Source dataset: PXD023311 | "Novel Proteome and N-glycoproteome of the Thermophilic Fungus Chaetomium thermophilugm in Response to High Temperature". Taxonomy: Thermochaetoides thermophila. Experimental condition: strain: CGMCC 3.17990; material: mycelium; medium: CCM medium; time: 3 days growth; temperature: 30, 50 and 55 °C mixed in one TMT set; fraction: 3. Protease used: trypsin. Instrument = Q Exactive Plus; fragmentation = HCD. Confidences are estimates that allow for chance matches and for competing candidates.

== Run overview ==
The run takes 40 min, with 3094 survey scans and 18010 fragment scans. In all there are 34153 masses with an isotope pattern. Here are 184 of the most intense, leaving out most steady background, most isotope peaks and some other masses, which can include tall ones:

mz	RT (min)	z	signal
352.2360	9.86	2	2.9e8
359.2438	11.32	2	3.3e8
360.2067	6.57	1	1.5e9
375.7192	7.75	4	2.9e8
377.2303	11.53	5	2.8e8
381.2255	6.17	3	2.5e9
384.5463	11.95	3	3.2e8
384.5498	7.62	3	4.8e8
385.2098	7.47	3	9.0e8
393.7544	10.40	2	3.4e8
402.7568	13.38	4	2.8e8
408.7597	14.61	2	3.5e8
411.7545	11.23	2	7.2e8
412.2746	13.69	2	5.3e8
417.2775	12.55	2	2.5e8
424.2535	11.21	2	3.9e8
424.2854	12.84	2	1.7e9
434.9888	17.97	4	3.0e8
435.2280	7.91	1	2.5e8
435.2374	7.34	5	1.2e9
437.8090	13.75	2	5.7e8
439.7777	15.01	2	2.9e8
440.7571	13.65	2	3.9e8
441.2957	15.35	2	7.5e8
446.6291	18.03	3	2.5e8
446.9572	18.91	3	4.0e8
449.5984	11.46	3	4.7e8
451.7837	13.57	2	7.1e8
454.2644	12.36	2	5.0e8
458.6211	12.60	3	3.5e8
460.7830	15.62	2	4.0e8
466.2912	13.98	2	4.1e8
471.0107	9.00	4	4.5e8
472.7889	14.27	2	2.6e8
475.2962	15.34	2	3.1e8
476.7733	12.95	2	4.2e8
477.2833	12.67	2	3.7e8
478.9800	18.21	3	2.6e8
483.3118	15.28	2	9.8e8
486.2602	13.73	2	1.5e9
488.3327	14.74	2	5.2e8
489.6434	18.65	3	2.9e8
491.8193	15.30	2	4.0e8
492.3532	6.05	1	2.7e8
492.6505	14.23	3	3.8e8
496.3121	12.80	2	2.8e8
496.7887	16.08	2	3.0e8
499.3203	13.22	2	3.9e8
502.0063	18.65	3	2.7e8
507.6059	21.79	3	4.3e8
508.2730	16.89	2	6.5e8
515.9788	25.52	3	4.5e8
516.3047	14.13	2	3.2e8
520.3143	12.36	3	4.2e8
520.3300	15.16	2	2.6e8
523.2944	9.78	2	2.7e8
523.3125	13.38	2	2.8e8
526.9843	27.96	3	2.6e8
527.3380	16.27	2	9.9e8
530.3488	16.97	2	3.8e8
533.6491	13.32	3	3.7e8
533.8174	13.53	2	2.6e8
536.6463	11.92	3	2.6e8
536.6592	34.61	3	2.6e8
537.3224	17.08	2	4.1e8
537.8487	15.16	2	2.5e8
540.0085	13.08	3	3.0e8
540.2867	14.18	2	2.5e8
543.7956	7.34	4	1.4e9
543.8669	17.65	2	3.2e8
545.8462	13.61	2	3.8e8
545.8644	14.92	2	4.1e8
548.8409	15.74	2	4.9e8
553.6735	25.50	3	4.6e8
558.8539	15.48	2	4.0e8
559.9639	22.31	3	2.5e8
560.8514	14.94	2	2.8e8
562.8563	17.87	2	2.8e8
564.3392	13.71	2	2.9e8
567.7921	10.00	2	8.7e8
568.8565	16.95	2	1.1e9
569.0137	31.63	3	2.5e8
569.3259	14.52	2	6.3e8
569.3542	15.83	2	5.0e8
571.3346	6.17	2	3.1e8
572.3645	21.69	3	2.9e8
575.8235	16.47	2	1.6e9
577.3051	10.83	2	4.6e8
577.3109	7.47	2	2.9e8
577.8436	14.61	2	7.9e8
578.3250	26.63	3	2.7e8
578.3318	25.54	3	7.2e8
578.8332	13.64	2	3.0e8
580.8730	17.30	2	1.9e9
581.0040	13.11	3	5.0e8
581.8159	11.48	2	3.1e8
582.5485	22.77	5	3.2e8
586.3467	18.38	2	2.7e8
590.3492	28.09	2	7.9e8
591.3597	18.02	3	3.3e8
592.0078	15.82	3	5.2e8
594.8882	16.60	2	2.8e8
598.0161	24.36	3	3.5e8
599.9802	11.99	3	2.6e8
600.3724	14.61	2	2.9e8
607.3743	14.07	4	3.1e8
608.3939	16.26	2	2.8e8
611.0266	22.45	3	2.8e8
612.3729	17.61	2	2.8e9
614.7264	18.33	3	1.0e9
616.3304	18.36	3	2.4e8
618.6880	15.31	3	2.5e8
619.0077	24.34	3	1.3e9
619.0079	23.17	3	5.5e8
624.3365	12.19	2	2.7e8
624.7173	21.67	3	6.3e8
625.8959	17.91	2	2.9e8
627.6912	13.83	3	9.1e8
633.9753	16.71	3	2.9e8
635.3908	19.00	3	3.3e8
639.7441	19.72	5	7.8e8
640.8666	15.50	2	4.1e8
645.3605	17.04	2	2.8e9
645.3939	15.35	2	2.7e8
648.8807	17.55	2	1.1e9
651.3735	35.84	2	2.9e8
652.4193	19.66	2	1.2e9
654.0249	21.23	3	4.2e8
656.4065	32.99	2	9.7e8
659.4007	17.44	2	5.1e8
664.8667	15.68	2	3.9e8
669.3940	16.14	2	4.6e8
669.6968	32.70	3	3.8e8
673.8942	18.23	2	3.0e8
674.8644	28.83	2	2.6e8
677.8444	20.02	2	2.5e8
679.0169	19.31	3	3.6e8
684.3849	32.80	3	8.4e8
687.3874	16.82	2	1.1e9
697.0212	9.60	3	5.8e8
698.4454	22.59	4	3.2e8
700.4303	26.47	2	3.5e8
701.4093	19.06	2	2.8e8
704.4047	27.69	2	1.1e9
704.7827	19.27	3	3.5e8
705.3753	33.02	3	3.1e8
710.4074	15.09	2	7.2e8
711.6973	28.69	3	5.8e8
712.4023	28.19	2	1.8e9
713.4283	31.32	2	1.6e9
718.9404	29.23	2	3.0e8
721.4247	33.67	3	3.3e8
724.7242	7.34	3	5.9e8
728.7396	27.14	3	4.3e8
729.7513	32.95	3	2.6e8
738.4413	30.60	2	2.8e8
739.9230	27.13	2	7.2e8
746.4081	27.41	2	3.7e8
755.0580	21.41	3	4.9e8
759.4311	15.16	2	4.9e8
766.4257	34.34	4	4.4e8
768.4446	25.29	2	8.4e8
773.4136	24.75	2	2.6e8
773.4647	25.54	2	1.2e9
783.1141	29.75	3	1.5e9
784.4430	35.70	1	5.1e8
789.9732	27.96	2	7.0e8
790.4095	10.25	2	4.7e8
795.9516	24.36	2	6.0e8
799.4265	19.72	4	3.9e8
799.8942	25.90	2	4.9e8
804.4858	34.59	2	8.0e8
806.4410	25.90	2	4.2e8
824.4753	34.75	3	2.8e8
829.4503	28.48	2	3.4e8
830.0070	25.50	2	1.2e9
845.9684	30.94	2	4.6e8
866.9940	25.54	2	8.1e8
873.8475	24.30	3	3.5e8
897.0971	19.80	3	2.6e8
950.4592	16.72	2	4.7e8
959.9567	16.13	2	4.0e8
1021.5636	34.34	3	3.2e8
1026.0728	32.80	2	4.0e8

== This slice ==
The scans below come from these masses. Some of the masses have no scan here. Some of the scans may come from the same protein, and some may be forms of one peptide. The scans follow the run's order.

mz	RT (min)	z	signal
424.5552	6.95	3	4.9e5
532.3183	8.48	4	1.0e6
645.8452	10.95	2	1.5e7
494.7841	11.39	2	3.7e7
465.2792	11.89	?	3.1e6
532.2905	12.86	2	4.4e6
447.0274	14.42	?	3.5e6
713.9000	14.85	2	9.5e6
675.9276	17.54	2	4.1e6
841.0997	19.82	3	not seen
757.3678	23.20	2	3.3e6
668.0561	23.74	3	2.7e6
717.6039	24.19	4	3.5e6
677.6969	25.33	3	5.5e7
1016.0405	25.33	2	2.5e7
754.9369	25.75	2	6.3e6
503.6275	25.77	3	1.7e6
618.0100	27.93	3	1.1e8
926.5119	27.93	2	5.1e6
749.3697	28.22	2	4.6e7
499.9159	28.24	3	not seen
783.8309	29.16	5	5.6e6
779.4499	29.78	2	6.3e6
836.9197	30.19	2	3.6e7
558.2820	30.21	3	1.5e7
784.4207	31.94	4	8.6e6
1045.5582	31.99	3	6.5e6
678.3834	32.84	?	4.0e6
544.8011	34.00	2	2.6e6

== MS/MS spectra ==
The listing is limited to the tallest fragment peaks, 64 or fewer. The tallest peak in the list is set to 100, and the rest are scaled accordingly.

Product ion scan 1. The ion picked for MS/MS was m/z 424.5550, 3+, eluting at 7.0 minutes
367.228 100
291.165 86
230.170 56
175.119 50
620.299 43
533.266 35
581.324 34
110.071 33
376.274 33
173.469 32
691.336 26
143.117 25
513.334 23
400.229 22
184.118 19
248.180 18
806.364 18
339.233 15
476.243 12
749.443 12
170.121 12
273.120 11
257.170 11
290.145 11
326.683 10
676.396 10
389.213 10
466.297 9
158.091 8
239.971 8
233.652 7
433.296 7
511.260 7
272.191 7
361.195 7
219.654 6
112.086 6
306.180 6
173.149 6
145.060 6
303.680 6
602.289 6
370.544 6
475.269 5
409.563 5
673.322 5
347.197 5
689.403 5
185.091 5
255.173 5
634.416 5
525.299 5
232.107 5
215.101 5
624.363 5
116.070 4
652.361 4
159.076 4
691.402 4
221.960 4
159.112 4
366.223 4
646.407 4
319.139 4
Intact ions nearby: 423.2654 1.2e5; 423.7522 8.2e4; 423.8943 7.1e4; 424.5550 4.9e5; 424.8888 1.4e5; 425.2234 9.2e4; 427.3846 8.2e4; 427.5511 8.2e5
Peptide call: (+229.16)-HVDASGSVDR 0.99
Protein: 40S ribosomal protein S19-like protein (CTHT_0071200, G0SFK8, Chaetomium thermophilum)
Peak identities: 110.071 [immonium H], 112.086 [immonium R-NH3], 145.060 [internal SG], 158.091 [y1-NH3+], 159.076 [internal AS], 175.119 [y1+], 184.118 [b1++], 215.101 [internal VD], 230.170 [whole tag], 233.652 [b2++], 273.120 [y2-NH3+], 290.145 [y2+], 291.165 [b3++], 326.683 [b4++], 339.233 [a1+], 361.195 [b5-H2O++], 367.228 [b1+], 389.213 [y3+], 466.297 [b2+], 476.243 [y4+], 533.266 [y5+], 581.324 [b3+], 602.289 [y6-H2O+], 620.299 [y6+], 624.363 [a4+], 652.361 [b4+], 673.322 [y7-H2O+], 691.336 [y7+], 806.364 [y8+]

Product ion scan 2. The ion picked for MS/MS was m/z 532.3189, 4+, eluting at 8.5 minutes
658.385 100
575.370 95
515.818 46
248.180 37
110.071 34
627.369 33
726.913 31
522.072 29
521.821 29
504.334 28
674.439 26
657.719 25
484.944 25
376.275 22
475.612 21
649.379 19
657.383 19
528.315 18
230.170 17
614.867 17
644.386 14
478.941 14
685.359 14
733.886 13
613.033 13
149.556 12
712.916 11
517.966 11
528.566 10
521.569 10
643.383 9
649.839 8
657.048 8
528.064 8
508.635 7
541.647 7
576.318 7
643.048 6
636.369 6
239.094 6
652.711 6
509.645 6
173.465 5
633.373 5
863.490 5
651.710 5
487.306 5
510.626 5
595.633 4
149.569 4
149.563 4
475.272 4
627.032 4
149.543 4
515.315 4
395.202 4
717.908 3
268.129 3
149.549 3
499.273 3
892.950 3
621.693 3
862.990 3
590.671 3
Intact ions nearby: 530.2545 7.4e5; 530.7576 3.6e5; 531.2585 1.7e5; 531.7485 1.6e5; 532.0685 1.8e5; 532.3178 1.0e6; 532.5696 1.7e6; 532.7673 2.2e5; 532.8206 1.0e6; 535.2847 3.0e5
Peptide call: (+229.16)-SASTPK(+229.16)PTSHVAQK(+229.16) 0.99
Protein: GTPase activator-like protein (CTHT_0061860, G0SFF5, Chaetomium thermophilum)
Peak identities: 110.071 [immonium H], 230.170 [whole tag], 376.275 [y1+], 395.202 [internal SHVA], 475.272 [b3+], 484.944 [b10+++], 487.306 [y2-NH3+], 504.334 [y2+], 515.818 [b6++], 517.966 [b11+++], 528.064 [parent-NH3++++], 528.315 [parent-NH3++++ M+1], 528.566 [parent-NH3++++ M+2], 541.647 [b12+++], 575.370 [y3+], 576.318 [b4+], 614.867 [b8++], 649.379 [b9-H2O++], 658.385 [b9++], 674.439 [y4+], 717.908 [b10-H2O++], 726.913 [b10++]

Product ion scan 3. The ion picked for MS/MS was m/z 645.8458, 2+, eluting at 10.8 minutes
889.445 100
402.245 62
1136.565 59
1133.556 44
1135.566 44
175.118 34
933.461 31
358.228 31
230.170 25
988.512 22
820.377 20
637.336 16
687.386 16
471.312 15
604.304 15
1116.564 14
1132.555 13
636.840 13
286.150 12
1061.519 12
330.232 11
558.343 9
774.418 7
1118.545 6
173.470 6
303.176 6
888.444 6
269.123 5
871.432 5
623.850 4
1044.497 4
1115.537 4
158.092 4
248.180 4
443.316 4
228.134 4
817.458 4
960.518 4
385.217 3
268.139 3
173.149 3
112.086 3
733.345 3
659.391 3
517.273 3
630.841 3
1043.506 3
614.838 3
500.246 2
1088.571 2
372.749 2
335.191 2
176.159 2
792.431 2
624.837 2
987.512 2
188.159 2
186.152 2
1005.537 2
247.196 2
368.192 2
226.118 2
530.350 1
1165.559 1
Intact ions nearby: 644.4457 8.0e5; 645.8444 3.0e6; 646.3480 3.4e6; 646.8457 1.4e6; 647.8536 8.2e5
Peptide call: (+229.16)-QLSESDVQR 0.99
Protein: Serine/threonine-protein phosphatase (CTHT_0034640, G0S6E6, Chaetomium thermophilum)
Peak identities: 112.086 [immonium R-NH3], 158.092 [y1-NH3+], 175.118 [y1+], 228.134 [internal VQ], 230.170 [whole tag], 286.150 [y2-NH3+], 303.176 [y2+], 330.232 [a1+], 358.228 [b1+], 385.217 [y3-NH3+], 402.245 [y3+], 443.316 [a2+], 471.312 [b2+], 500.246 [y4-NH3+], 517.273 [y4+], 530.350 [a3+], 558.343 [b3+], 604.304 [y5+], 636.840 [parent-H2O++], 637.336 [parent-NH3++], 659.391 [a4+], 687.386 [b4+], 733.345 [y6+], 774.418 [b5+], 820.377 [y7+], 871.432 [b6-H2O+], 889.445 [b6+], 933.461 [y8+], 960.518 [a7+], 988.512 [b7+], 1088.571 [a8+], 1116.564 [b8+]

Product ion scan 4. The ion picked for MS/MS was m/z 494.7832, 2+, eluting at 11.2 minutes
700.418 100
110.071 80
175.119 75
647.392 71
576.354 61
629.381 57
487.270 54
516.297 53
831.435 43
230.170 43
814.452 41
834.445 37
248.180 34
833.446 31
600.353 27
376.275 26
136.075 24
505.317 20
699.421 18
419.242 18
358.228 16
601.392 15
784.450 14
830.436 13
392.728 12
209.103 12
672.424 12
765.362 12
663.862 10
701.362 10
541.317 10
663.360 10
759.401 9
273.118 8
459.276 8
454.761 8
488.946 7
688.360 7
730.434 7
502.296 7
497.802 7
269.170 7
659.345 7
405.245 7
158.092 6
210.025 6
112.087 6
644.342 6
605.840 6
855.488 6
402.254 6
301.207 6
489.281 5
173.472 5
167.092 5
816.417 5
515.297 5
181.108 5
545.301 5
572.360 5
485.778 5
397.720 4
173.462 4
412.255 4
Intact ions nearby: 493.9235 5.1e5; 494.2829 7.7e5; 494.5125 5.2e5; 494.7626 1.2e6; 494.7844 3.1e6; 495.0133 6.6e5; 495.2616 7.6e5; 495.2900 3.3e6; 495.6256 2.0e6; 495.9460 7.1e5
Peptide call: (+229.16)-AGEIVDR 0.99
Protein: HMG box domain-containing protein (CTHT_0053790, G0SBJ4, Chaetomium thermophilum)
Peak identities: 112.087 [immonium R-NH3], 158.092 [y1-NH3+], 175.119 [y1+], 230.170 [whole tag], 273.118 [y2-NH3+], 301.207 [b1+], 358.228 [b2+], 459.276 [a3+], 485.778 [parent-H2O++], 487.270 [b3+], 502.296 [y4+], 572.360 [a4+], 600.353 [b4+], 688.360 [y6+], 699.421 [b5+], 814.452 [b6+]
Probably co-isolated: (+229.16)-TANLAHAAEK(+229.16) [z=3] - 376.275 [y1+], 402.254 [b2+], 505.317 [y2+], 516.297 [b3+], 576.354 [y3+], 629.381 [b4+], 647.392 [y4+], 700.418 [b5+], 784.450 [y5+], 855.488 [y6+]

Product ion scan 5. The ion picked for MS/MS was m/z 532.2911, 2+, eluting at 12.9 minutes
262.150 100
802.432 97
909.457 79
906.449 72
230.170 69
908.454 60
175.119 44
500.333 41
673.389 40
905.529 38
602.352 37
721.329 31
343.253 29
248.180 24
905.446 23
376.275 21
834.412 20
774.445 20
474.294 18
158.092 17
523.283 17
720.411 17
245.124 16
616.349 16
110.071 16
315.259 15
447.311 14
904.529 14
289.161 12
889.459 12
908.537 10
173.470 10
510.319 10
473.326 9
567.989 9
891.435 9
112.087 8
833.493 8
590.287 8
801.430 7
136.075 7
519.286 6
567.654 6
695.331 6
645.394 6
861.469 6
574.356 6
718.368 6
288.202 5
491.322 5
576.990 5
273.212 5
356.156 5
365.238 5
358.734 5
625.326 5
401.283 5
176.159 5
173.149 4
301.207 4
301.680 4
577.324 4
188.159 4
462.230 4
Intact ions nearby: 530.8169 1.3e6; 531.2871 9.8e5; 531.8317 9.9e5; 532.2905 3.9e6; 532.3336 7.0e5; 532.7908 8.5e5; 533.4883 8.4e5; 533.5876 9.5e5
Peptide call: (+229.16)-LMQAESR 0.99
Protein: Geranylgeranyl pyrophosphate synthetase (GGPP synthetase)-like protein (CTHT_0051360, G0SDD1, Chaetomium thermophilum)
Peak identities: 112.087 [immonium R-NH3], 158.092 [y1-NH3+], 175.119 [y1+], 230.170 [whole tag], 245.124 [y2-NH3+], 262.150 [y2+], 315.259 [a1+], 343.253 [b1+], 462.230 [y4+], 474.294 [b2+], 523.283 [parent-H2O++], 574.356 [a3+], 590.287 [y5+], 602.352 [b3+], 645.394 [a4+], 673.389 [b4+], 721.329 [y6+], 802.432 [b5+], 861.469 [a6+], 889.459 [b6+]

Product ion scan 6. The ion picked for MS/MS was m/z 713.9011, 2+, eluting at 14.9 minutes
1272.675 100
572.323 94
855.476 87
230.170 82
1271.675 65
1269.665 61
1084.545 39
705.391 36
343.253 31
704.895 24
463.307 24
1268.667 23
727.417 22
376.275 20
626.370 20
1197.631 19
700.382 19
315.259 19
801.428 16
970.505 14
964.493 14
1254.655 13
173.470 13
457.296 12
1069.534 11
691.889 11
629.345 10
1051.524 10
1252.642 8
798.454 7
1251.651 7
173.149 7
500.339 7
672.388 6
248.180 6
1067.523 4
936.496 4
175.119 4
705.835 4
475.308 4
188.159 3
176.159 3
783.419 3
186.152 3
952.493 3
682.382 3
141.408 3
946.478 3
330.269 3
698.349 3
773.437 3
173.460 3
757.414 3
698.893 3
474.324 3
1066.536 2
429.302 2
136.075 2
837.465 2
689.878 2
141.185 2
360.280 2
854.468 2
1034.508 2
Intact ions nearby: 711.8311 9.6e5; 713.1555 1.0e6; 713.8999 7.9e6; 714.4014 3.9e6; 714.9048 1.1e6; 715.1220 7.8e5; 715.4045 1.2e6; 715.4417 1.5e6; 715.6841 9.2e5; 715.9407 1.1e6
Peptide call: (+229.16)-LNDGATYSK(+229.16) 0.99
Protein: Putative cleft lip and palate protein (CTHT_0028230, G0S7I2, Chaetomium thermophilum)
Peak identities: 136.075 [immonium Y], 230.170 [whole tag], 315.259 [a1+], 343.253 [b1+], 376.275 [y1+], 429.302 [a2+], 457.296 [b2+], 463.307 [y2+], 572.323 [b3+], 626.370 [y3+], 629.345 [b4+], 672.388 [a5+], 700.382 [b5+], 704.895 [parent-H2O++], 705.391 [parent-NH3++], 727.417 [y4+], 773.437 [a6+], 783.419 [b6-H2O+], 798.454 [y5+], 801.428 [b6+], 837.465 [y6-H2O+], 855.476 [y6+], 936.496 [a7+], 946.478 [b7-H2O+], 952.493 [y7-H2O+], 964.493 [b7+], 970.505 [y7+], 1051.524 [b8+], 1066.536 [y8-H2O+], 1067.523 [y8-NH3+], 1084.545 [y8+]

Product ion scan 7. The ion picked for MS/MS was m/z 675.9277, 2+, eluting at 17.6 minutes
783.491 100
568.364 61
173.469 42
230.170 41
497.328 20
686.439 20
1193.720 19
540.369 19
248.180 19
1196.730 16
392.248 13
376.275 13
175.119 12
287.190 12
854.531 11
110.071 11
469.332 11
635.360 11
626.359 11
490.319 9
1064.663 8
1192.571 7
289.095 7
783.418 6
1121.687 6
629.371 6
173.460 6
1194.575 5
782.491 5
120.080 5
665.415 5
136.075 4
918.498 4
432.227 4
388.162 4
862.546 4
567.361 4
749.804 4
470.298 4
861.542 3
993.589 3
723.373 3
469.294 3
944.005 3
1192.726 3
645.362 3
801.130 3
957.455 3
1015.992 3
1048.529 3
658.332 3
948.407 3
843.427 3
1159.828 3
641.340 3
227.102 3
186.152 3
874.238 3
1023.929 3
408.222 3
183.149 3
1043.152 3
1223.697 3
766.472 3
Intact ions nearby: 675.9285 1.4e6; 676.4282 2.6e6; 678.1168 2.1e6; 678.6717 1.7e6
Peptide call: (+229.16)-GPLAPPVNK(+229.16) 0.99
Protein: 5-formyltetrahydrofolate cyclo-ligase (CTHT_0038250, G0S8I9, Chaetomium thermophilum)
Peak identities: 230.170 [whole tag], 287.190 [b1+], 376.275 [y1+], 392.248 [y5++], 408.222 [internal PPVN], 469.332 [a3+], 490.319 [y2+], 497.328 [b3+], 540.369 [a4+], 568.364 [b4+], 665.415 [b5+], 686.439 [y4+], 766.472 [y5-NH3+], 783.491 [y5+], 854.531 [y6+], 861.542 [b7+], 862.546 [b7+ M+1], 1064.663 [y8+]

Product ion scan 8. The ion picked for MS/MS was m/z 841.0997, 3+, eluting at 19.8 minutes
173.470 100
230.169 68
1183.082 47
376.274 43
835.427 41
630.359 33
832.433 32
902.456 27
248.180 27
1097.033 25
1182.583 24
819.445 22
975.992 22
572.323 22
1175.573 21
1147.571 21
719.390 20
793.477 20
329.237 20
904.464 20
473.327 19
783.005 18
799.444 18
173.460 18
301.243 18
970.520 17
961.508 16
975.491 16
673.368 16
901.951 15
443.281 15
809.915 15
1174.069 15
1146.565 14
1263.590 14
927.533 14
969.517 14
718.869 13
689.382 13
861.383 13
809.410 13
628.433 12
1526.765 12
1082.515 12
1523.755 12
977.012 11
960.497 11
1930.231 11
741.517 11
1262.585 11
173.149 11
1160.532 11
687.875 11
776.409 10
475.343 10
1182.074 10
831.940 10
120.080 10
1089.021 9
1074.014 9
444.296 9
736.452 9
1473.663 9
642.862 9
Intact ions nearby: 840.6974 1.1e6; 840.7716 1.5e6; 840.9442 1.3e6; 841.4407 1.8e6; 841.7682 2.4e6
Peptide call: (+229.16)-VNEFGQGGEDENEELIRK(+229.16) 0.99
Protein: Putative cleft lip and palate protein (CTHT_0028230, G0S7I2, Chaetomium thermophilum)
Peak identities: 120.080 [immonium F], 230.169 [whole tag], 301.243 [a1+], 329.237 [b1+], 376.274 [y1+], 443.281 [b2+], 444.296 [y5++], 572.323 [b3+], 628.433 [y3-NH3+], 630.359 [y8++], 687.875 [y9++], 719.390 [b4+], 741.517 [y4-NH3+], 776.409 [b5+], 809.410 [y12++], 809.915 [y12++ M+1], 835.427 [parent-NH3+++], 901.951 [y14++], 902.456 [y14++ M+1], 904.464 [b6+], 975.491 [y15++], 975.992 [y15++ M+1], 1097.033 [y17++], 1147.571 [b9+], 1262.585 [b10+], 1263.590 [b10+ M+1]

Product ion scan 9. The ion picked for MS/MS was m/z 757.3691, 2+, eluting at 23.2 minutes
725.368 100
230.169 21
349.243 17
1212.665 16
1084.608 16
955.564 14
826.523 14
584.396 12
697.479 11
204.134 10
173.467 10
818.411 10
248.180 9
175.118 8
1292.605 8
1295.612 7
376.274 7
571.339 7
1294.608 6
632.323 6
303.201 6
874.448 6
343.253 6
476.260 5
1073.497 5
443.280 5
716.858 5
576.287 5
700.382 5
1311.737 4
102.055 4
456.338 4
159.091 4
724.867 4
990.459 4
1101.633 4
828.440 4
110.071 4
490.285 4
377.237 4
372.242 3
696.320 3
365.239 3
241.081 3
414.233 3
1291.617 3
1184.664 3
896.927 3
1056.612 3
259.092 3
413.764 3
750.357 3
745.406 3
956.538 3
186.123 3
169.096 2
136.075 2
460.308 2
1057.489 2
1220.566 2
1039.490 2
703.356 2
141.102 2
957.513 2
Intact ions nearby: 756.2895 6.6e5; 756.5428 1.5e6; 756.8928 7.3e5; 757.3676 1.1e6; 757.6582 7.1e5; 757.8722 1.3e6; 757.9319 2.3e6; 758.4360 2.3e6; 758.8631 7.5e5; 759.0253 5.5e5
Peptide call: (+229.16)-FM(+15.99)GDIETWNR 0.90
Protein: threonine--tRNA ligase (CTHT_0048800, G0SB41, Chaetomium thermophilum)
Peak identities: 102.055 [immonium E], 159.091 [immonium W], 175.118 [y1+], 230.169 [whole tag], 349.243 [a1+], 377.237 [b1+], 576.287 [y4+], 632.323 [b4-CH4SO+], 696.320 [b4+], 725.368 [parent-CH4SO++], 745.406 [b5-CH4SO+], 818.411 [y6+], 874.448 [b6-CH4SO+], 990.459 [y8+], 1039.490 [b7+], 1073.497 [y9-CH4SO+]

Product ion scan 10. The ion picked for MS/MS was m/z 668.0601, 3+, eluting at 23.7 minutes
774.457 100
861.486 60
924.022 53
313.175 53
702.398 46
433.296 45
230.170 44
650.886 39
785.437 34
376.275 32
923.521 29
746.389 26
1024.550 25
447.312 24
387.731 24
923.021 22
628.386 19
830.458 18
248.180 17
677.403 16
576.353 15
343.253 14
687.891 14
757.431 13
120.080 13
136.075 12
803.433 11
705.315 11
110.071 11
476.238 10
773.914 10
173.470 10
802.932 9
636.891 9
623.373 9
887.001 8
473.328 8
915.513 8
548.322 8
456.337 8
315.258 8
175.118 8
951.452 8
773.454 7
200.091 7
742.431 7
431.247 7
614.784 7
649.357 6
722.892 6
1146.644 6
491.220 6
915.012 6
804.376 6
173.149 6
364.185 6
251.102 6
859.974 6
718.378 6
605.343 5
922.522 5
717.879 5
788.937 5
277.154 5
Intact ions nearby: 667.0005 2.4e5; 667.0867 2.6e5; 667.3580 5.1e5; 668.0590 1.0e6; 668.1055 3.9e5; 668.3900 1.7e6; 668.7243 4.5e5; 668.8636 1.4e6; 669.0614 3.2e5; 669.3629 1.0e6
Peptide call: (+229.16)-ILGDEWK(+229.16)PGN(+0.98)GK(+229.16) 0.90
Protein: RRM domain-containing protein (CTHT_0002050, G0RZ83, Chaetomium thermophilum)
Peak identities: 230.170 [whole tag], 315.258 [a1+], 343.253 [b1+], 376.275 [y1+], 433.296 [y2+], 456.337 [b2+], 548.322 [y3+], 605.343 [y4+], 623.373 [y7++], 628.386 [b4+], 650.886 [b7++], 687.891 [y8++], 702.398 [y5+], 757.431 [b5+], 773.914 [y10++], 785.437 [b10++], 830.458 [y11++]

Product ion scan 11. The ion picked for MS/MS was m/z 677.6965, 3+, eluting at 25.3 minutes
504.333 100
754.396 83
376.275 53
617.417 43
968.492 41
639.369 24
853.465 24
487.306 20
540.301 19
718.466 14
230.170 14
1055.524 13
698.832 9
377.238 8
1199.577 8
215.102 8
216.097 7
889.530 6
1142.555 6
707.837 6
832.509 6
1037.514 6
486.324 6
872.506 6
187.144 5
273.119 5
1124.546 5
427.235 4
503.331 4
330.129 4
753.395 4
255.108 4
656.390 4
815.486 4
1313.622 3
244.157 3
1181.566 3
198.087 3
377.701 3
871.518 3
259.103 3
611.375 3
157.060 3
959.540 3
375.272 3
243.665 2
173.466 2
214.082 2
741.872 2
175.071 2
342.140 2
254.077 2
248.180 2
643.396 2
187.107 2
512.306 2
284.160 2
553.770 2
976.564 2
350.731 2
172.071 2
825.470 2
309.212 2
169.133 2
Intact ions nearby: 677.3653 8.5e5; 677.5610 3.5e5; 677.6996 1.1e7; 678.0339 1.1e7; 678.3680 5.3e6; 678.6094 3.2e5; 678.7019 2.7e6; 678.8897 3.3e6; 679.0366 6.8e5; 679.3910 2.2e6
Peptide call: (+229.16)-FYVDVDSSGNTLQK(+229.16) 0.99
Protein: threonine--tRNA ligase (CTHT_0048800, G0SB41, Chaetomium thermophilum)
Peak identities: 157.060 [internal SS-H2O], 172.071 [internal GN], 175.071 [internal SS], 187.107 [internal VD-CO], 198.087 [internal NT-H2O], 215.102 [internal VD], 216.097 [internal NT], 230.170 [whole tag], 244.157 [y2-NH3++], 255.108 [internal GNT-H2O], 259.103 [internal SGN], 273.119 [internal GNT], 309.212 [y3++], 330.129 [internal DVD], 350.731 [y4-H2O++], 376.275 [y1+], 377.238 [b1+], 486.324 [y2-H2O+], 487.306 [y2-NH3+], 504.333 [y2+], 512.306 [a2+], 540.301 [b2+], 611.375 [a3+], 617.417 [y3+], 639.369 [b3+], 718.466 [y4+], 754.396 [b4+], 815.486 [y5-NH3+], 825.470 [a5+], 832.509 [y5+], 853.465 [b5+], 871.518 [y6-H2O+], 872.506 [y6-NH3+], 889.530 [y6+], 959.540 [y7-NH3+], 968.492 [b6+], 976.564 [y7+], 1037.514 [b7-H2O+], 1055.524 [b7+], 1124.546 [b8-H2O+], 1142.555 [b8+], 1181.566 [b9-H2O+], 1199.577 [b9+], 1313.622 [b10+]

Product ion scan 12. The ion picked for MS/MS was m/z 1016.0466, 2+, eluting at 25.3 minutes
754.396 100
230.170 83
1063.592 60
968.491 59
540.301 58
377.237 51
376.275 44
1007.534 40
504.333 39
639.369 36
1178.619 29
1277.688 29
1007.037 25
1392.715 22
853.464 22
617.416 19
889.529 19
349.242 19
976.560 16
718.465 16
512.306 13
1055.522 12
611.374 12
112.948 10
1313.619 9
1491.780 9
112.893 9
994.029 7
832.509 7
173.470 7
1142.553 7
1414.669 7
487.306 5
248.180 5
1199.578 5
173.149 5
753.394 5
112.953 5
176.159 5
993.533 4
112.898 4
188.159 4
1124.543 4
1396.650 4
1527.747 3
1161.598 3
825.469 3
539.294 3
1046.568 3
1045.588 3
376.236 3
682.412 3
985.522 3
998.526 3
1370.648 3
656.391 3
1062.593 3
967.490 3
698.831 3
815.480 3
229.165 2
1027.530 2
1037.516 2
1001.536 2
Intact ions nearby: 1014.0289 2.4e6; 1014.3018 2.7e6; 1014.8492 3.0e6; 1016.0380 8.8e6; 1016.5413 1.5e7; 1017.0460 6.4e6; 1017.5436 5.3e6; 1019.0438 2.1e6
Same neutral mass as scan 11, in a different charge state and at about the same time. Shared peaks include scan 11's b10+, y1+, y2+, y3+, y4+, y5+, y6+ and y7+.
Peptide call: (+229.16)-FYVDVDSSGNTLQK(+229.16) 0.99
Protein: threonine--tRNA ligase (CTHT_0048800, G0SB41, Chaetomium thermophilum)
Peak identities: 230.170 [whole tag], 349.242 [a1+], 376.275 [y1+], 377.237 [b1+], 487.306 [y2-NH3+], 504.333 [y2+], 512.306 [a2+], 540.301 [b2+], 611.374 [a3+], 617.416 [y3+], 639.369 [b3+], 718.465 [y4+], 754.396 [b4+], 815.480 [y5-NH3+], 825.469 [a5+], 832.509 [y5+], 853.464 [b5+], 889.529 [y6+], 968.491 [b6+], 976.560 [y7+], 1007.037 [parent-H2O++], 1007.534 [parent-NH3++], 1027.530 [a7+], 1037.516 [b7-H2O+], 1045.588 [y8-H2O+], 1046.568 [y8-NH3+], 1055.522 [b7+], 1063.592 [y8+], 1124.543 [b8-H2O+], 1142.553 [b8+], 1161.598 [y9-NH3+], 1178.619 [y9+], 1199.578 [b9+], 1277.688 [y10+], 1313.619 [b10+], 1392.715 [y11+], 1396.650 [b11-H2O+], 1414.669 [b11+], 1491.780 [y12+], 1527.747 [b12+]

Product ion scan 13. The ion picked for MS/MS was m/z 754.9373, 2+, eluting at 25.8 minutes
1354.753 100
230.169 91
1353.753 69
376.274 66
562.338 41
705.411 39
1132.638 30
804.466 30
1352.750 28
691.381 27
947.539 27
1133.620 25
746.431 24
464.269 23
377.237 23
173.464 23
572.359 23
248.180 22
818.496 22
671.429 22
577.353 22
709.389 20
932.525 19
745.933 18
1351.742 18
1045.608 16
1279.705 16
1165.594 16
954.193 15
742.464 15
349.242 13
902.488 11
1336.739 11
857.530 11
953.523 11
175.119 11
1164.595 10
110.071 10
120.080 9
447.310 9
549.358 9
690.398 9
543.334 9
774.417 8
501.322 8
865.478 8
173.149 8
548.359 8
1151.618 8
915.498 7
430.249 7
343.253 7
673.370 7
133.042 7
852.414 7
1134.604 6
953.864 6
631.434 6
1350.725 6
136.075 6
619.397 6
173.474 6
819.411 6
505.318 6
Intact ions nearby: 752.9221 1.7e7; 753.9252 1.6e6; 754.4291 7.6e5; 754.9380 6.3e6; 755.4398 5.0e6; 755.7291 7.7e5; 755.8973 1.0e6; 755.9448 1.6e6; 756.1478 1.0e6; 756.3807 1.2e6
Peptide call: (+229.16)-FSLQLEGEK(+229.16) 0.99
Protein: Peptidase A1 domain-containing protein (CTHT_0050260, G0SBH2, Chaetomium thermophilum)
Peak identities: 120.080 [immonium F], 230.169 [whole tag], 349.242 [a1+], 376.274 [y1+], 377.237 [b1+], 464.269 [b2+], 505.318 [y2+], 549.358 [a3+], 562.338 [y3+], 577.353 [b3+], 673.370 [y4-H2O+], 691.381 [y4+], 705.411 [b4+], 745.933 [parent-H2O++], 746.431 [parent-NH3++], 804.466 [y5+], 818.496 [b5+], 915.498 [y6-NH3+], 932.525 [y6+], 947.539 [b6+], 1045.608 [y7+], 1132.638 [y8+]

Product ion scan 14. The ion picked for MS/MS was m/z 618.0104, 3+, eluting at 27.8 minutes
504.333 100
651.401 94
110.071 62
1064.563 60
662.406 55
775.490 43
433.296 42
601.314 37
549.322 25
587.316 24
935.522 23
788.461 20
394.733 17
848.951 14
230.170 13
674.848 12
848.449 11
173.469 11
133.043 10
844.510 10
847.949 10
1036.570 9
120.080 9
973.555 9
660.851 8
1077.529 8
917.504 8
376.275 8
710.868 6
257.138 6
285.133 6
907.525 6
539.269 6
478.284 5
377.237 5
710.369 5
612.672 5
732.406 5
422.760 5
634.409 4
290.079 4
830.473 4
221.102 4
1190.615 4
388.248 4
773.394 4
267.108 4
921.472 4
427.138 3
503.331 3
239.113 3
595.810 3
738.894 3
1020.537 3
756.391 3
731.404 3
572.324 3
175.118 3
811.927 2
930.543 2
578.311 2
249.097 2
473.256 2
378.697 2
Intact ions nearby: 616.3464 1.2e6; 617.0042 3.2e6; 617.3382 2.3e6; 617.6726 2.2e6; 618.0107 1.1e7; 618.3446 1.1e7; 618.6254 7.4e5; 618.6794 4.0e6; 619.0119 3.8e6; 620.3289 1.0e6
Peptide call: (+229.16)-FTAILC(+57.02)EHFAGK(+229.16) 0.99
Protein: threonine--tRNA ligase (CTHT_0048800, G0SB41, Chaetomium thermophilum)
Peak identities: 110.071 [immonium H], 120.080 [immonium F], 133.043 [immonium C(cam)], 230.170 [whole tag], 239.113 [internal EH-CO], 249.097 [internal EH-H2O], 257.138 [internal HF-CO], 267.108 [internal EH], 285.133 [internal HF], 290.079 [internal C(+57.02)E], 376.275 [y1+], 377.237 [b1+], 394.733 [y5++], 427.138 [internal C(+57.02)EH], 433.296 [y2+], 478.284 [b2+], 504.333 [y3+], 539.269 [y7++], 549.322 [b3+], 595.810 [y8++], 601.314 [b8++], 634.409 [a4+], 651.401 [y4+], 662.406 [b4+], 674.848 [b9++], 710.369 [b10++], 710.868 [b10++ M+1], 775.490 [b5+], 788.461 [y5+], 907.525 [a6+], 917.504 [y6+], 935.522 [b6+], 1036.570 [a7+], 1064.563 [b7+], 1077.529 [y7+], 1190.615 [y8+]

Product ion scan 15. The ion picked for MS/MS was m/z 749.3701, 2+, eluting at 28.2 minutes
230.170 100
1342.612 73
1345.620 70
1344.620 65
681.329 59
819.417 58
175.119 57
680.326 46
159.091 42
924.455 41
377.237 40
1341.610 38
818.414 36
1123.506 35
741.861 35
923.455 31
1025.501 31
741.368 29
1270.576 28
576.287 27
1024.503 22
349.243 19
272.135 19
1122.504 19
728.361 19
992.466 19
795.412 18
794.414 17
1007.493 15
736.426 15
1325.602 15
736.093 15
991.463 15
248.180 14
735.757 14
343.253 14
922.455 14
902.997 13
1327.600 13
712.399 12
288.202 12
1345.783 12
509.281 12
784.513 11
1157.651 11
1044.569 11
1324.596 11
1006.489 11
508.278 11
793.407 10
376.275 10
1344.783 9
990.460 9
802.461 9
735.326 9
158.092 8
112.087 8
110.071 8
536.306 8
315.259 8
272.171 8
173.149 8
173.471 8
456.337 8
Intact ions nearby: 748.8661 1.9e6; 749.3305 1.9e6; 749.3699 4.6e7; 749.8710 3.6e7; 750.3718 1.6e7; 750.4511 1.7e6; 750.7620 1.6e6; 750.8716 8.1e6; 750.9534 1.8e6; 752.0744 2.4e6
Against scan 9, this peptide measures about 16.00 Da lighter. Recurring here: that scan's b1+, y1+, y4+, y6+ and y8+. Moved by the same mass: that scan's b4+ to 680.326.
Peptide call: (+229.16)-FMGDIETWNR 0.99
Protein: threonine--tRNA ligase (CTHT_0048800, G0SB41, Chaetomium thermophilum)
Peak identities: 112.087 [immonium R-NH3], 158.092 [y1-NH3+], 159.091 [immonium W], 175.119 [y1+], 230.170 [whole tag], 272.135 [y2-NH3+], 349.243 [a1+], 377.237 [b1+], 508.278 [b2+], 576.287 [y4+], 680.326 [b4+], 793.407 [b5+], 818.414 [y6+], 922.455 [b6+], 990.460 [y8+]

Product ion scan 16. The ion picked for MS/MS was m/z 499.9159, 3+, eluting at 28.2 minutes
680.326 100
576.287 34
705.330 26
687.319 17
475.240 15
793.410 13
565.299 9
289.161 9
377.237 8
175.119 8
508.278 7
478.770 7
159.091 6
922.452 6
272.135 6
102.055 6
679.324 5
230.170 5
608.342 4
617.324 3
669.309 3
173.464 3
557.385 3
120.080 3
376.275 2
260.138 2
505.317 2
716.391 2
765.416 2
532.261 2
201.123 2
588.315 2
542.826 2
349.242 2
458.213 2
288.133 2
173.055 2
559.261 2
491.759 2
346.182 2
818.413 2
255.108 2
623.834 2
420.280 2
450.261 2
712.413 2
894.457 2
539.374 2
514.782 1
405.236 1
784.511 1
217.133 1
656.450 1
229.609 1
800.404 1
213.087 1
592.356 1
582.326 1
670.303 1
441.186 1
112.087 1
Same neutral mass as scan 15, in a different charge state and at about the same time. The peaks in common include that scan's b1+, b2+, b4+, b5+, b6+, y1+, y4+ and y6+.
Peptide call: (+229.16)-FMGDIETWNR 0.99
Protein: threonine--tRNA ligase (CTHT_0048800, G0SB41, Chaetomium thermophilum)
Peak identities: 102.055 [immonium E], 112.087 [immonium R-NH3], 120.080 [immonium F], 159.091 [immonium W], 173.055 [internal GD], 175.119 [y1+], 229.609 [y3-NH3++], 230.170 [whole tag], 260.138 [internal TW-CO], 272.135 [y2-NH3+], 288.133 [internal TW], 289.161 [y2+], 349.242 [a1+], 377.237 [b1+], 458.213 [y3-NH3+], 475.240 [y3+], 508.278 [b2+], 559.261 [y4-NH3+], 565.299 [b3+], 576.287 [y4+], 680.326 [b4+], 687.319 [y5-H2O+], 705.330 [y5+], 765.416 [a5+], 793.410 [b5+], 800.404 [y6-H2O+], 818.413 [y6+], 894.457 [a6+], 922.452 [b6+]

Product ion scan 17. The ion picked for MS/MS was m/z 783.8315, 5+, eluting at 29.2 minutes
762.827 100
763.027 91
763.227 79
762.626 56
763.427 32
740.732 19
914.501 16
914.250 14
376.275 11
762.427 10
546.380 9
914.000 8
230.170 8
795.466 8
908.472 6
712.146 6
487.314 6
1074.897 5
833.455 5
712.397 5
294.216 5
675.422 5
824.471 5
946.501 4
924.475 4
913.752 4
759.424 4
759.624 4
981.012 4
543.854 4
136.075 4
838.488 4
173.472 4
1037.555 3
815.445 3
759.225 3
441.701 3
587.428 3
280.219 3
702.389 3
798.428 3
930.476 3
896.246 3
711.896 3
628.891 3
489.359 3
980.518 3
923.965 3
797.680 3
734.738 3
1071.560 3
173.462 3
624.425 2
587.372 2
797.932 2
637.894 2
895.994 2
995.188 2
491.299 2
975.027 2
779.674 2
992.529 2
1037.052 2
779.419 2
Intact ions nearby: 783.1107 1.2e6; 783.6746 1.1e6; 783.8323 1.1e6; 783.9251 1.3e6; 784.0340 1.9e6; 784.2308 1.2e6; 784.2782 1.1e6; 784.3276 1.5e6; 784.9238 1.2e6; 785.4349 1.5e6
Peptide call: no confident match

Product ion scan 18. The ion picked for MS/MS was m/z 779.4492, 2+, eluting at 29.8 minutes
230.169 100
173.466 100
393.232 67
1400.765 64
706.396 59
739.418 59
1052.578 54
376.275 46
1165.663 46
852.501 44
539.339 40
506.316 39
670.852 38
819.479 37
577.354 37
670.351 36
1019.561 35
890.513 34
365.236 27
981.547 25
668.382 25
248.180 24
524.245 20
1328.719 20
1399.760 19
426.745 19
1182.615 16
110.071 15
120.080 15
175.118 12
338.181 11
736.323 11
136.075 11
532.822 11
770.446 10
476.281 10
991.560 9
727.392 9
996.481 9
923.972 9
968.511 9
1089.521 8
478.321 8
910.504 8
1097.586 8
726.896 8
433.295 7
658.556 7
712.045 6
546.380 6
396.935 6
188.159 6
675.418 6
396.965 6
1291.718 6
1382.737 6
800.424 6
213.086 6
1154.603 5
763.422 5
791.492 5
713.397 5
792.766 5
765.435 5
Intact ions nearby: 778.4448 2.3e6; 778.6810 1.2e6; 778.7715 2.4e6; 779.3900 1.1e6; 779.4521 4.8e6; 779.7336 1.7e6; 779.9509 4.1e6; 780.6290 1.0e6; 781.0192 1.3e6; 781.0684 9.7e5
Peptide call: (+229.16)-YLAELAEYK(+229.16) 0.99
Protein: HMG box domain-containing protein (CTHT_0053790, G0SBJ4, Chaetomium thermophilum)
Peak identities: 136.075 [immonium Y], 230.169 [whole tag], 365.236 [a1+], 376.275 [y1+], 393.232 [b1+], 478.321 [a2+], 506.316 [b2+], 539.339 [y2+], 577.354 [b3+], 668.382 [y3+], 706.396 [b4+], 739.418 [y4+], 770.446 [parent-H2O++], 819.479 [b5+], 852.501 [y5+], 890.513 [b6+], 981.547 [y6+], 991.560 [a7+], 1019.561 [b7+], 1052.578 [y7+], 1165.663 [y8+], 1182.615 [b8+]

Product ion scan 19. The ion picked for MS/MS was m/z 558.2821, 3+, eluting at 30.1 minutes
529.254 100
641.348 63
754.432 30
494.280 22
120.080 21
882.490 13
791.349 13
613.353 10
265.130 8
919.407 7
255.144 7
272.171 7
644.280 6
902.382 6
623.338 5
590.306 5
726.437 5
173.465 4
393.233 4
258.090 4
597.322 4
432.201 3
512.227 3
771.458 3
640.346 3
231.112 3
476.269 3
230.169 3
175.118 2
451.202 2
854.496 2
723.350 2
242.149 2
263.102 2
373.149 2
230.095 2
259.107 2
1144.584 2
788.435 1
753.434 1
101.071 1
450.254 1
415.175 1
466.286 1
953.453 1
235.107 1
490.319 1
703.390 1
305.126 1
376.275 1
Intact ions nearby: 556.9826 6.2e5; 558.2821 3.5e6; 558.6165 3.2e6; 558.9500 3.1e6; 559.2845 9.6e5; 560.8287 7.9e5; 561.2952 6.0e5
Peptide call: (+229.16)-YTFLQFDPC(+57.02)PR 0.99
Protein: Serine/threonine-protein phosphatase (CTHT_0034640, G0S6E6, Chaetomium thermophilum)
Peak identities: 101.071 [immonium Q], 120.080 [immonium F], 175.118 [y1+], 230.095 [internal PC(+57.02)-CO], 230.169 [whole tag], 235.107 [internal FD-CO], 242.149 [internal LQ], 255.144 [y2-NH3+], 258.090 [internal PC(+57.02)], 263.102 [internal FD], 265.130 [y4++], 272.171 [y2+], 393.233 [b1+], 415.175 [y3-NH3+], 432.201 [y3+], 451.202 [y7-H2O++], 466.286 [a2+], 476.269 [b2-H2O+], 494.280 [b2+], 512.227 [y4-NH3+], 529.254 [y4+], 613.353 [a3+], 623.338 [b3-H2O+], 641.348 [b3+], 644.280 [y5+], 726.437 [a4+], 754.432 [b4+], 791.349 [y6+], 854.496 [a5+], 882.490 [b5+], 902.382 [y7-NH3+], 919.407 [y7+], 1144.584 [b7+]

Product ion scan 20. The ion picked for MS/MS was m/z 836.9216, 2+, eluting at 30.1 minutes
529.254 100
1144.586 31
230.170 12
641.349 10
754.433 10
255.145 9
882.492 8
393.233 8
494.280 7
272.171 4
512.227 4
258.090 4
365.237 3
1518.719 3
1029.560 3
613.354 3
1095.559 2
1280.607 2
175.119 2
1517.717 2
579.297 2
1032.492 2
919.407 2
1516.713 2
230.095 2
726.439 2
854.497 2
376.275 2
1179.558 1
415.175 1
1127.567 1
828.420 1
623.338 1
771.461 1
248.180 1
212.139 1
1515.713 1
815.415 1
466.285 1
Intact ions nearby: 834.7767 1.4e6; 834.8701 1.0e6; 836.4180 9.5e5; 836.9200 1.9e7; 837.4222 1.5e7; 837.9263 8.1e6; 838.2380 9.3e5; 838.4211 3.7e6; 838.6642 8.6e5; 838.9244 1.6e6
The same neutral mass as scan 19, at another charge and at about the same time. Recurring here: that scan's b3+, b4+, b5+, b7+, y1+, y2+, y4+ and y7+.
Peptide call: (+229.16)-YTFLQFDPC(+57.02)PR 0.99
Protein: Serine/threonine-protein phosphatase (CTHT_0034640, G0S6E6, Chaetomium thermophilum)
Peak identities: 175.119 [y1+], 230.095 [internal PC(+57.02)-CO], 230.170 [whole tag], 255.145 [y2-NH3+], 258.090 [internal PC(+57.02)], 272.171 [y2+], 365.237 [a1+], 393.233 [b1+], 415.175 [y3-NH3+], 466.285 [a2+], 494.280 [b2+], 512.227 [y4-NH3+], 529.254 [y4+], 613.354 [a3+], 623.338 [b3-H2O+], 641.349 [b3+], 726.439 [a4+], 754.433 [b4+], 854.497 [a5+], 882.492 [b5+], 919.407 [y7+], 1029.560 [b6+], 1032.492 [y8+], 1127.567 [b7-NH3+], 1144.586 [b7+], 1179.558 [y9+], 1280.607 [y10+]

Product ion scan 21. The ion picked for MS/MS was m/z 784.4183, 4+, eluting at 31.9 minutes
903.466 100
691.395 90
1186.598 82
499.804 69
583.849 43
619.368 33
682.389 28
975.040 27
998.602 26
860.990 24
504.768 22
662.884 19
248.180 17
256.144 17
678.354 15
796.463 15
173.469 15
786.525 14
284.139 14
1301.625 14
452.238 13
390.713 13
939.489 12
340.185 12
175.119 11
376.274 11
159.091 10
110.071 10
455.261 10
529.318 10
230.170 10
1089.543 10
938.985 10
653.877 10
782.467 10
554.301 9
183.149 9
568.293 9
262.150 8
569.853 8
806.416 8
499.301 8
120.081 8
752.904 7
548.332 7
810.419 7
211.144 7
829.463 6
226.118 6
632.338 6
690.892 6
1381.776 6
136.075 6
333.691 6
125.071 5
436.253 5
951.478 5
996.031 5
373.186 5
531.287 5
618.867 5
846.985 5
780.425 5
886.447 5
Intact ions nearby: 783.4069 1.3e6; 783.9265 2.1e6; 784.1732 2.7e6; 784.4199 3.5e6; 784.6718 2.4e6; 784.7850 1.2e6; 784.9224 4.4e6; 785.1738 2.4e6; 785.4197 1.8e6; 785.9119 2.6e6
Peptide call: (+229.16)-K(+229.16)GAAPDPAASGPLELDPWPQFIQDR 0.99
Protein: threonine--tRNA ligase (CTHT_0048800, G0SB41, Chaetomium thermophilum)
Peak identities: 120.081 [immonium F], 159.091 [immonium W], 175.119 [y1+], 183.149 [internal PL-CO], 211.144 [internal PL], 226.118 [internal PQ], 230.170 [whole tag], 256.144 [internal PW-CO], 284.139 [internal PW], 340.185 [internal PLE], 373.186 [internal PQF], 452.238 [y7++], 499.804 [b6++], 531.287 [y4+], 548.332 [b7++], 568.293 [internal PLELD], 583.849 [b8++], 619.368 [b9++], 653.877 [b10-H2O++], 662.884 [b10++], 678.354 [y5+], 682.389 [b11-H2O++], 691.395 [b11++], 786.525 [b4+], 796.463 [b13++], 806.416 [y6+], 860.990 [b14++], 886.447 [y7-NH3+], 903.466 [y7+], 975.040 [b16++], 998.602 [b6+], 1089.543 [y8+], 1186.598 [y9+], 1301.625 [y10+], 1381.776 [b11+]

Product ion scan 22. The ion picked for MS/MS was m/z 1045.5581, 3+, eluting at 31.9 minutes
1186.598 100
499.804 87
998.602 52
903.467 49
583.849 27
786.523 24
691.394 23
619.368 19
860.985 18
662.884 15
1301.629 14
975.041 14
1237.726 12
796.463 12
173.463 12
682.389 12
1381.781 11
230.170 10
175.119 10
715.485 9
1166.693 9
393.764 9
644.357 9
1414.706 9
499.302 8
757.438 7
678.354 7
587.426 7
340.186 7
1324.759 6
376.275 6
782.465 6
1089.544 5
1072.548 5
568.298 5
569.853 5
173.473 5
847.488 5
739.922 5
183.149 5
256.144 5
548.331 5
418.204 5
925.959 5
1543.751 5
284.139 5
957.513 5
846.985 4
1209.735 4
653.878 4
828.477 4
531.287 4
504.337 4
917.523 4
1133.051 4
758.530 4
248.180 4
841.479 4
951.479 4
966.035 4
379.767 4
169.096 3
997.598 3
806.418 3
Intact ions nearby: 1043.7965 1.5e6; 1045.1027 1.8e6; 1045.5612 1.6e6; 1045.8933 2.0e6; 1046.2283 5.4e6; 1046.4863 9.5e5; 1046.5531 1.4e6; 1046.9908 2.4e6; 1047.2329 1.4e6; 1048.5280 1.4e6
The same neutral mass as scan 21, at another charge and at about the same time. Recurring here: scan 21's y1+, y4+, y5+, y6+, y7+, y8+, y9+ and y10+.
Peptide call: (+229.16)-K(+229.16)GAAPDPAASGPLELDPWPQFIQDR 0.99
Protein: threonine--tRNA ligase (CTHT_0048800, G0SB41, Chaetomium thermophilum)
Peak identities: 169.096 [internal AP], 175.119 [y1+], 230.170 [whole tag], 256.144 [internal PW-CO], 284.139 [internal PW], 340.186 [internal PLE], 393.764 [b4++], 418.204 [y3+], 499.804 [b6++], 531.287 [y4+], 548.331 [b7++], 568.298 [internal PLELD], 583.849 [b8++], 587.426 [b1+], 619.368 [b9++], 653.878 [b10-H2O++], 662.884 [b10++], 678.354 [y5+], 682.389 [b11-H2O++], 691.394 [b11++], 715.485 [b3+], 739.922 [b12++], 758.530 [a4+], 786.523 [b4+], 796.463 [b13++], 806.418 [y6+], 860.985 [b14++], 903.467 [y7+], 917.523 [b15++], 966.035 [b16-H2O++], 975.041 [b16++], 998.602 [b6+], 1089.544 [y8+], 1166.693 [b8+], 1186.598 [y9+], 1209.735 [a9+], 1237.726 [b9+], 1301.629 [y10+], 1324.759 [b10+], 1381.781 [b11+], 1414.706 [y11+], 1543.751 [y12+]

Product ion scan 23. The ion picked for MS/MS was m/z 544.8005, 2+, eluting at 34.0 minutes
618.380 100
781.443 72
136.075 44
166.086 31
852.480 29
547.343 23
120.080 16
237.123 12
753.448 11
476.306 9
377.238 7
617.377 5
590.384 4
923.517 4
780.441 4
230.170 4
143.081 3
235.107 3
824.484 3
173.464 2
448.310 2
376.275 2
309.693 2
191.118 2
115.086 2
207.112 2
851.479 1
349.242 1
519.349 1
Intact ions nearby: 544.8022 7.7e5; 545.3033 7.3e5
Peptide call: (+229.16)-FVAAYAAF 0.99
Protein: 40S ribosomal protein S19-like protein (CTHT_0071200, G0SFK8, Chaetomium thermophilum)
Peak identities: 115.086 [internal AA-CO], 120.080 [immonium F], 136.075 [immonium Y], 143.081 [internal AA], 166.086 [y1+], 207.112 [internal AY-CO], 230.170 [whole tag], 235.107 [internal AY], 237.123 [y2+], 349.242 [a1+], 377.238 [b1+], 448.310 [a2+], 476.306 [b2+], 519.349 [a3+], 547.343 [b3+], 590.384 [a4+], 618.380 [b4+], 753.448 [a5+], 781.443 [b5+], 824.484 [a6+], 852.480 [b6+], 923.517 [b7+]

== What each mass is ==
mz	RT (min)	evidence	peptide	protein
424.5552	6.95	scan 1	(+229.16)-HVDASGSVDR	40S ribosomal protein S19-like protein (G0SFK8)
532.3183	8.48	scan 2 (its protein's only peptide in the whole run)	(+229.16)-SASTPK(+229.16)PTSHVAQK(+229.16)	GTPase activator-like protein (G0SFF5) (rests on one peptide)
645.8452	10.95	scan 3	(+229.16)-QLSESDVQR	Serine/threonine-protein phosphatase (G0S6E6)
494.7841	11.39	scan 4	(+229.16)-AGEIVDR	HMG box domain-containing protein (G0SBJ4)
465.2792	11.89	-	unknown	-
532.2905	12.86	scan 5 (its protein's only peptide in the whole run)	(+229.16)-LMQAESR	Geranylgeranyl pyrophosphate synthetase (GGPP synthetase)-like protein (G0SDD1) (rests on one peptide)
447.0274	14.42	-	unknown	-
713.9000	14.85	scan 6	(+229.16)-LNDGATYSK(+229.16)	Putative cleft lip and palate protein (G0S7I2)
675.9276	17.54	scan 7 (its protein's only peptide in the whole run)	(+229.16)-GPLAPPVNK(+229.16)	5-formyltetrahydrofolate cyclo-ligase (G0S8I9) (rests on one peptide)
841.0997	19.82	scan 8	(+229.16)-VNEFGQGGEDENEELIRK(+229.16)	Putative cleft lip and palate protein (G0S7I2)
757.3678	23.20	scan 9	(+229.16)-FM(+15.99)GDIETWNR	threonine--tRNA ligase (G0SB41)
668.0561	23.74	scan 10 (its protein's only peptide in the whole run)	(+229.16)-ILGDEWK(+229.16)PGN(+0.98)GK(+229.16)	RRM domain-containing protein (G0RZ83) (rests on one peptide)
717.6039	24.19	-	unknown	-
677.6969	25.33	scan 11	(+229.16)-FYVDVDSSGNTLQK(+229.16)	threonine--tRNA ligase (G0SB41)
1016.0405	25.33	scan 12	(+229.16)-FYVDVDSSGNTLQK(+229.16)	threonine--tRNA ligase (G0SB41)
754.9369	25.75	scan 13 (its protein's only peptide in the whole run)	(+229.16)-FSLQLEGEK(+229.16)	Peptidase A1 domain-containing protein (G0SBH2) (rests on one peptide)
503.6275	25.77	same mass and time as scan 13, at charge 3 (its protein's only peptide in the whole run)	(+229.16)-FSLQLEGEK(+229.16)	Peptidase A1 domain-containing protein (G0SBH2) (rests on one peptide)
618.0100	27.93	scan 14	(+229.16)-FTAILC(+57.02)EHFAGK(+229.16)	threonine--tRNA ligase (G0SB41)
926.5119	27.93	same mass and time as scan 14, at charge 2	(+229.16)-FTAILC(+57.02)EHFAGK(+229.16)	threonine--tRNA ligase (G0SB41)
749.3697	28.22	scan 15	(+229.16)-FMGDIETWNR	threonine--tRNA ligase (G0SB41)
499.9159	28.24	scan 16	(+229.16)-FMGDIETWNR	threonine--tRNA ligase (G0SB41)
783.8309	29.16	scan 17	unknown	-
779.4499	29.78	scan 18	(+229.16)-YLAELAEYK(+229.16)	HMG box domain-containing protein (G0SBJ4)
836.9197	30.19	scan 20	(+229.16)-YTFLQFDPC(+57.02)PR	Serine/threonine-protein phosphatase (G0S6E6)
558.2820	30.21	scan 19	(+229.16)-YTFLQFDPC(+57.02)PR	Serine/threonine-protein phosphatase (G0S6E6)
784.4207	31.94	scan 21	(+229.16)-K(+229.16)GAAPDPAASGPLELDPWPQFIQDR	threonine--tRNA ligase (G0SB41)
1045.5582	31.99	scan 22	(+229.16)-K(+229.16)GAAPDPAASGPLELDPWPQFIQDR	threonine--tRNA ligase (G0SB41)
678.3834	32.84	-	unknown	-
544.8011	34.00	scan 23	(+229.16)-FVAAYAAF	40S ribosomal protein S19-like protein (G0SFK8)

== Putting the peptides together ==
- Scans 1 and 23: 2 peptides of 40S ribosomal protein S19-like protein (CTHT_0071200, G0SFK8, Chaetomium thermophilum). These scans cover residues 15-22 and 93-102 of its 153 residues.
- Scans 3, 19 and 20: 2 peptides of Serine/threonine-protein phosphatase (CTHT_0034640, G0S6E6, Chaetomium thermophilum). These scans cover residues 42-50 and 304-314 of its 329 residues.
- Scans 4 and 18: 2 peptides of HMG box domain-containing protein (CTHT_0053790, G0SBJ4, Chaetomium thermophilum). These scans cover residues 177-185 and 568-574 of its 576 residues.
- Scans 6 and 8: 2 peptides of Putative cleft lip and palate protein (CTHT_0028230, G0S7I2, Chaetomium thermophilum). These scans cover residues 78-86 and 606-623 of its 659 residues.
- Scans 9, 11, 12, 14, 15, 16, 21 and 22: 4 peptides of threonine--tRNA ligase (CTHT_0048800, G0SB41, Chaetomium thermophilum). These scans cover residues 25-49, 497-506, 648-659 and 694-707 of its 788 residues.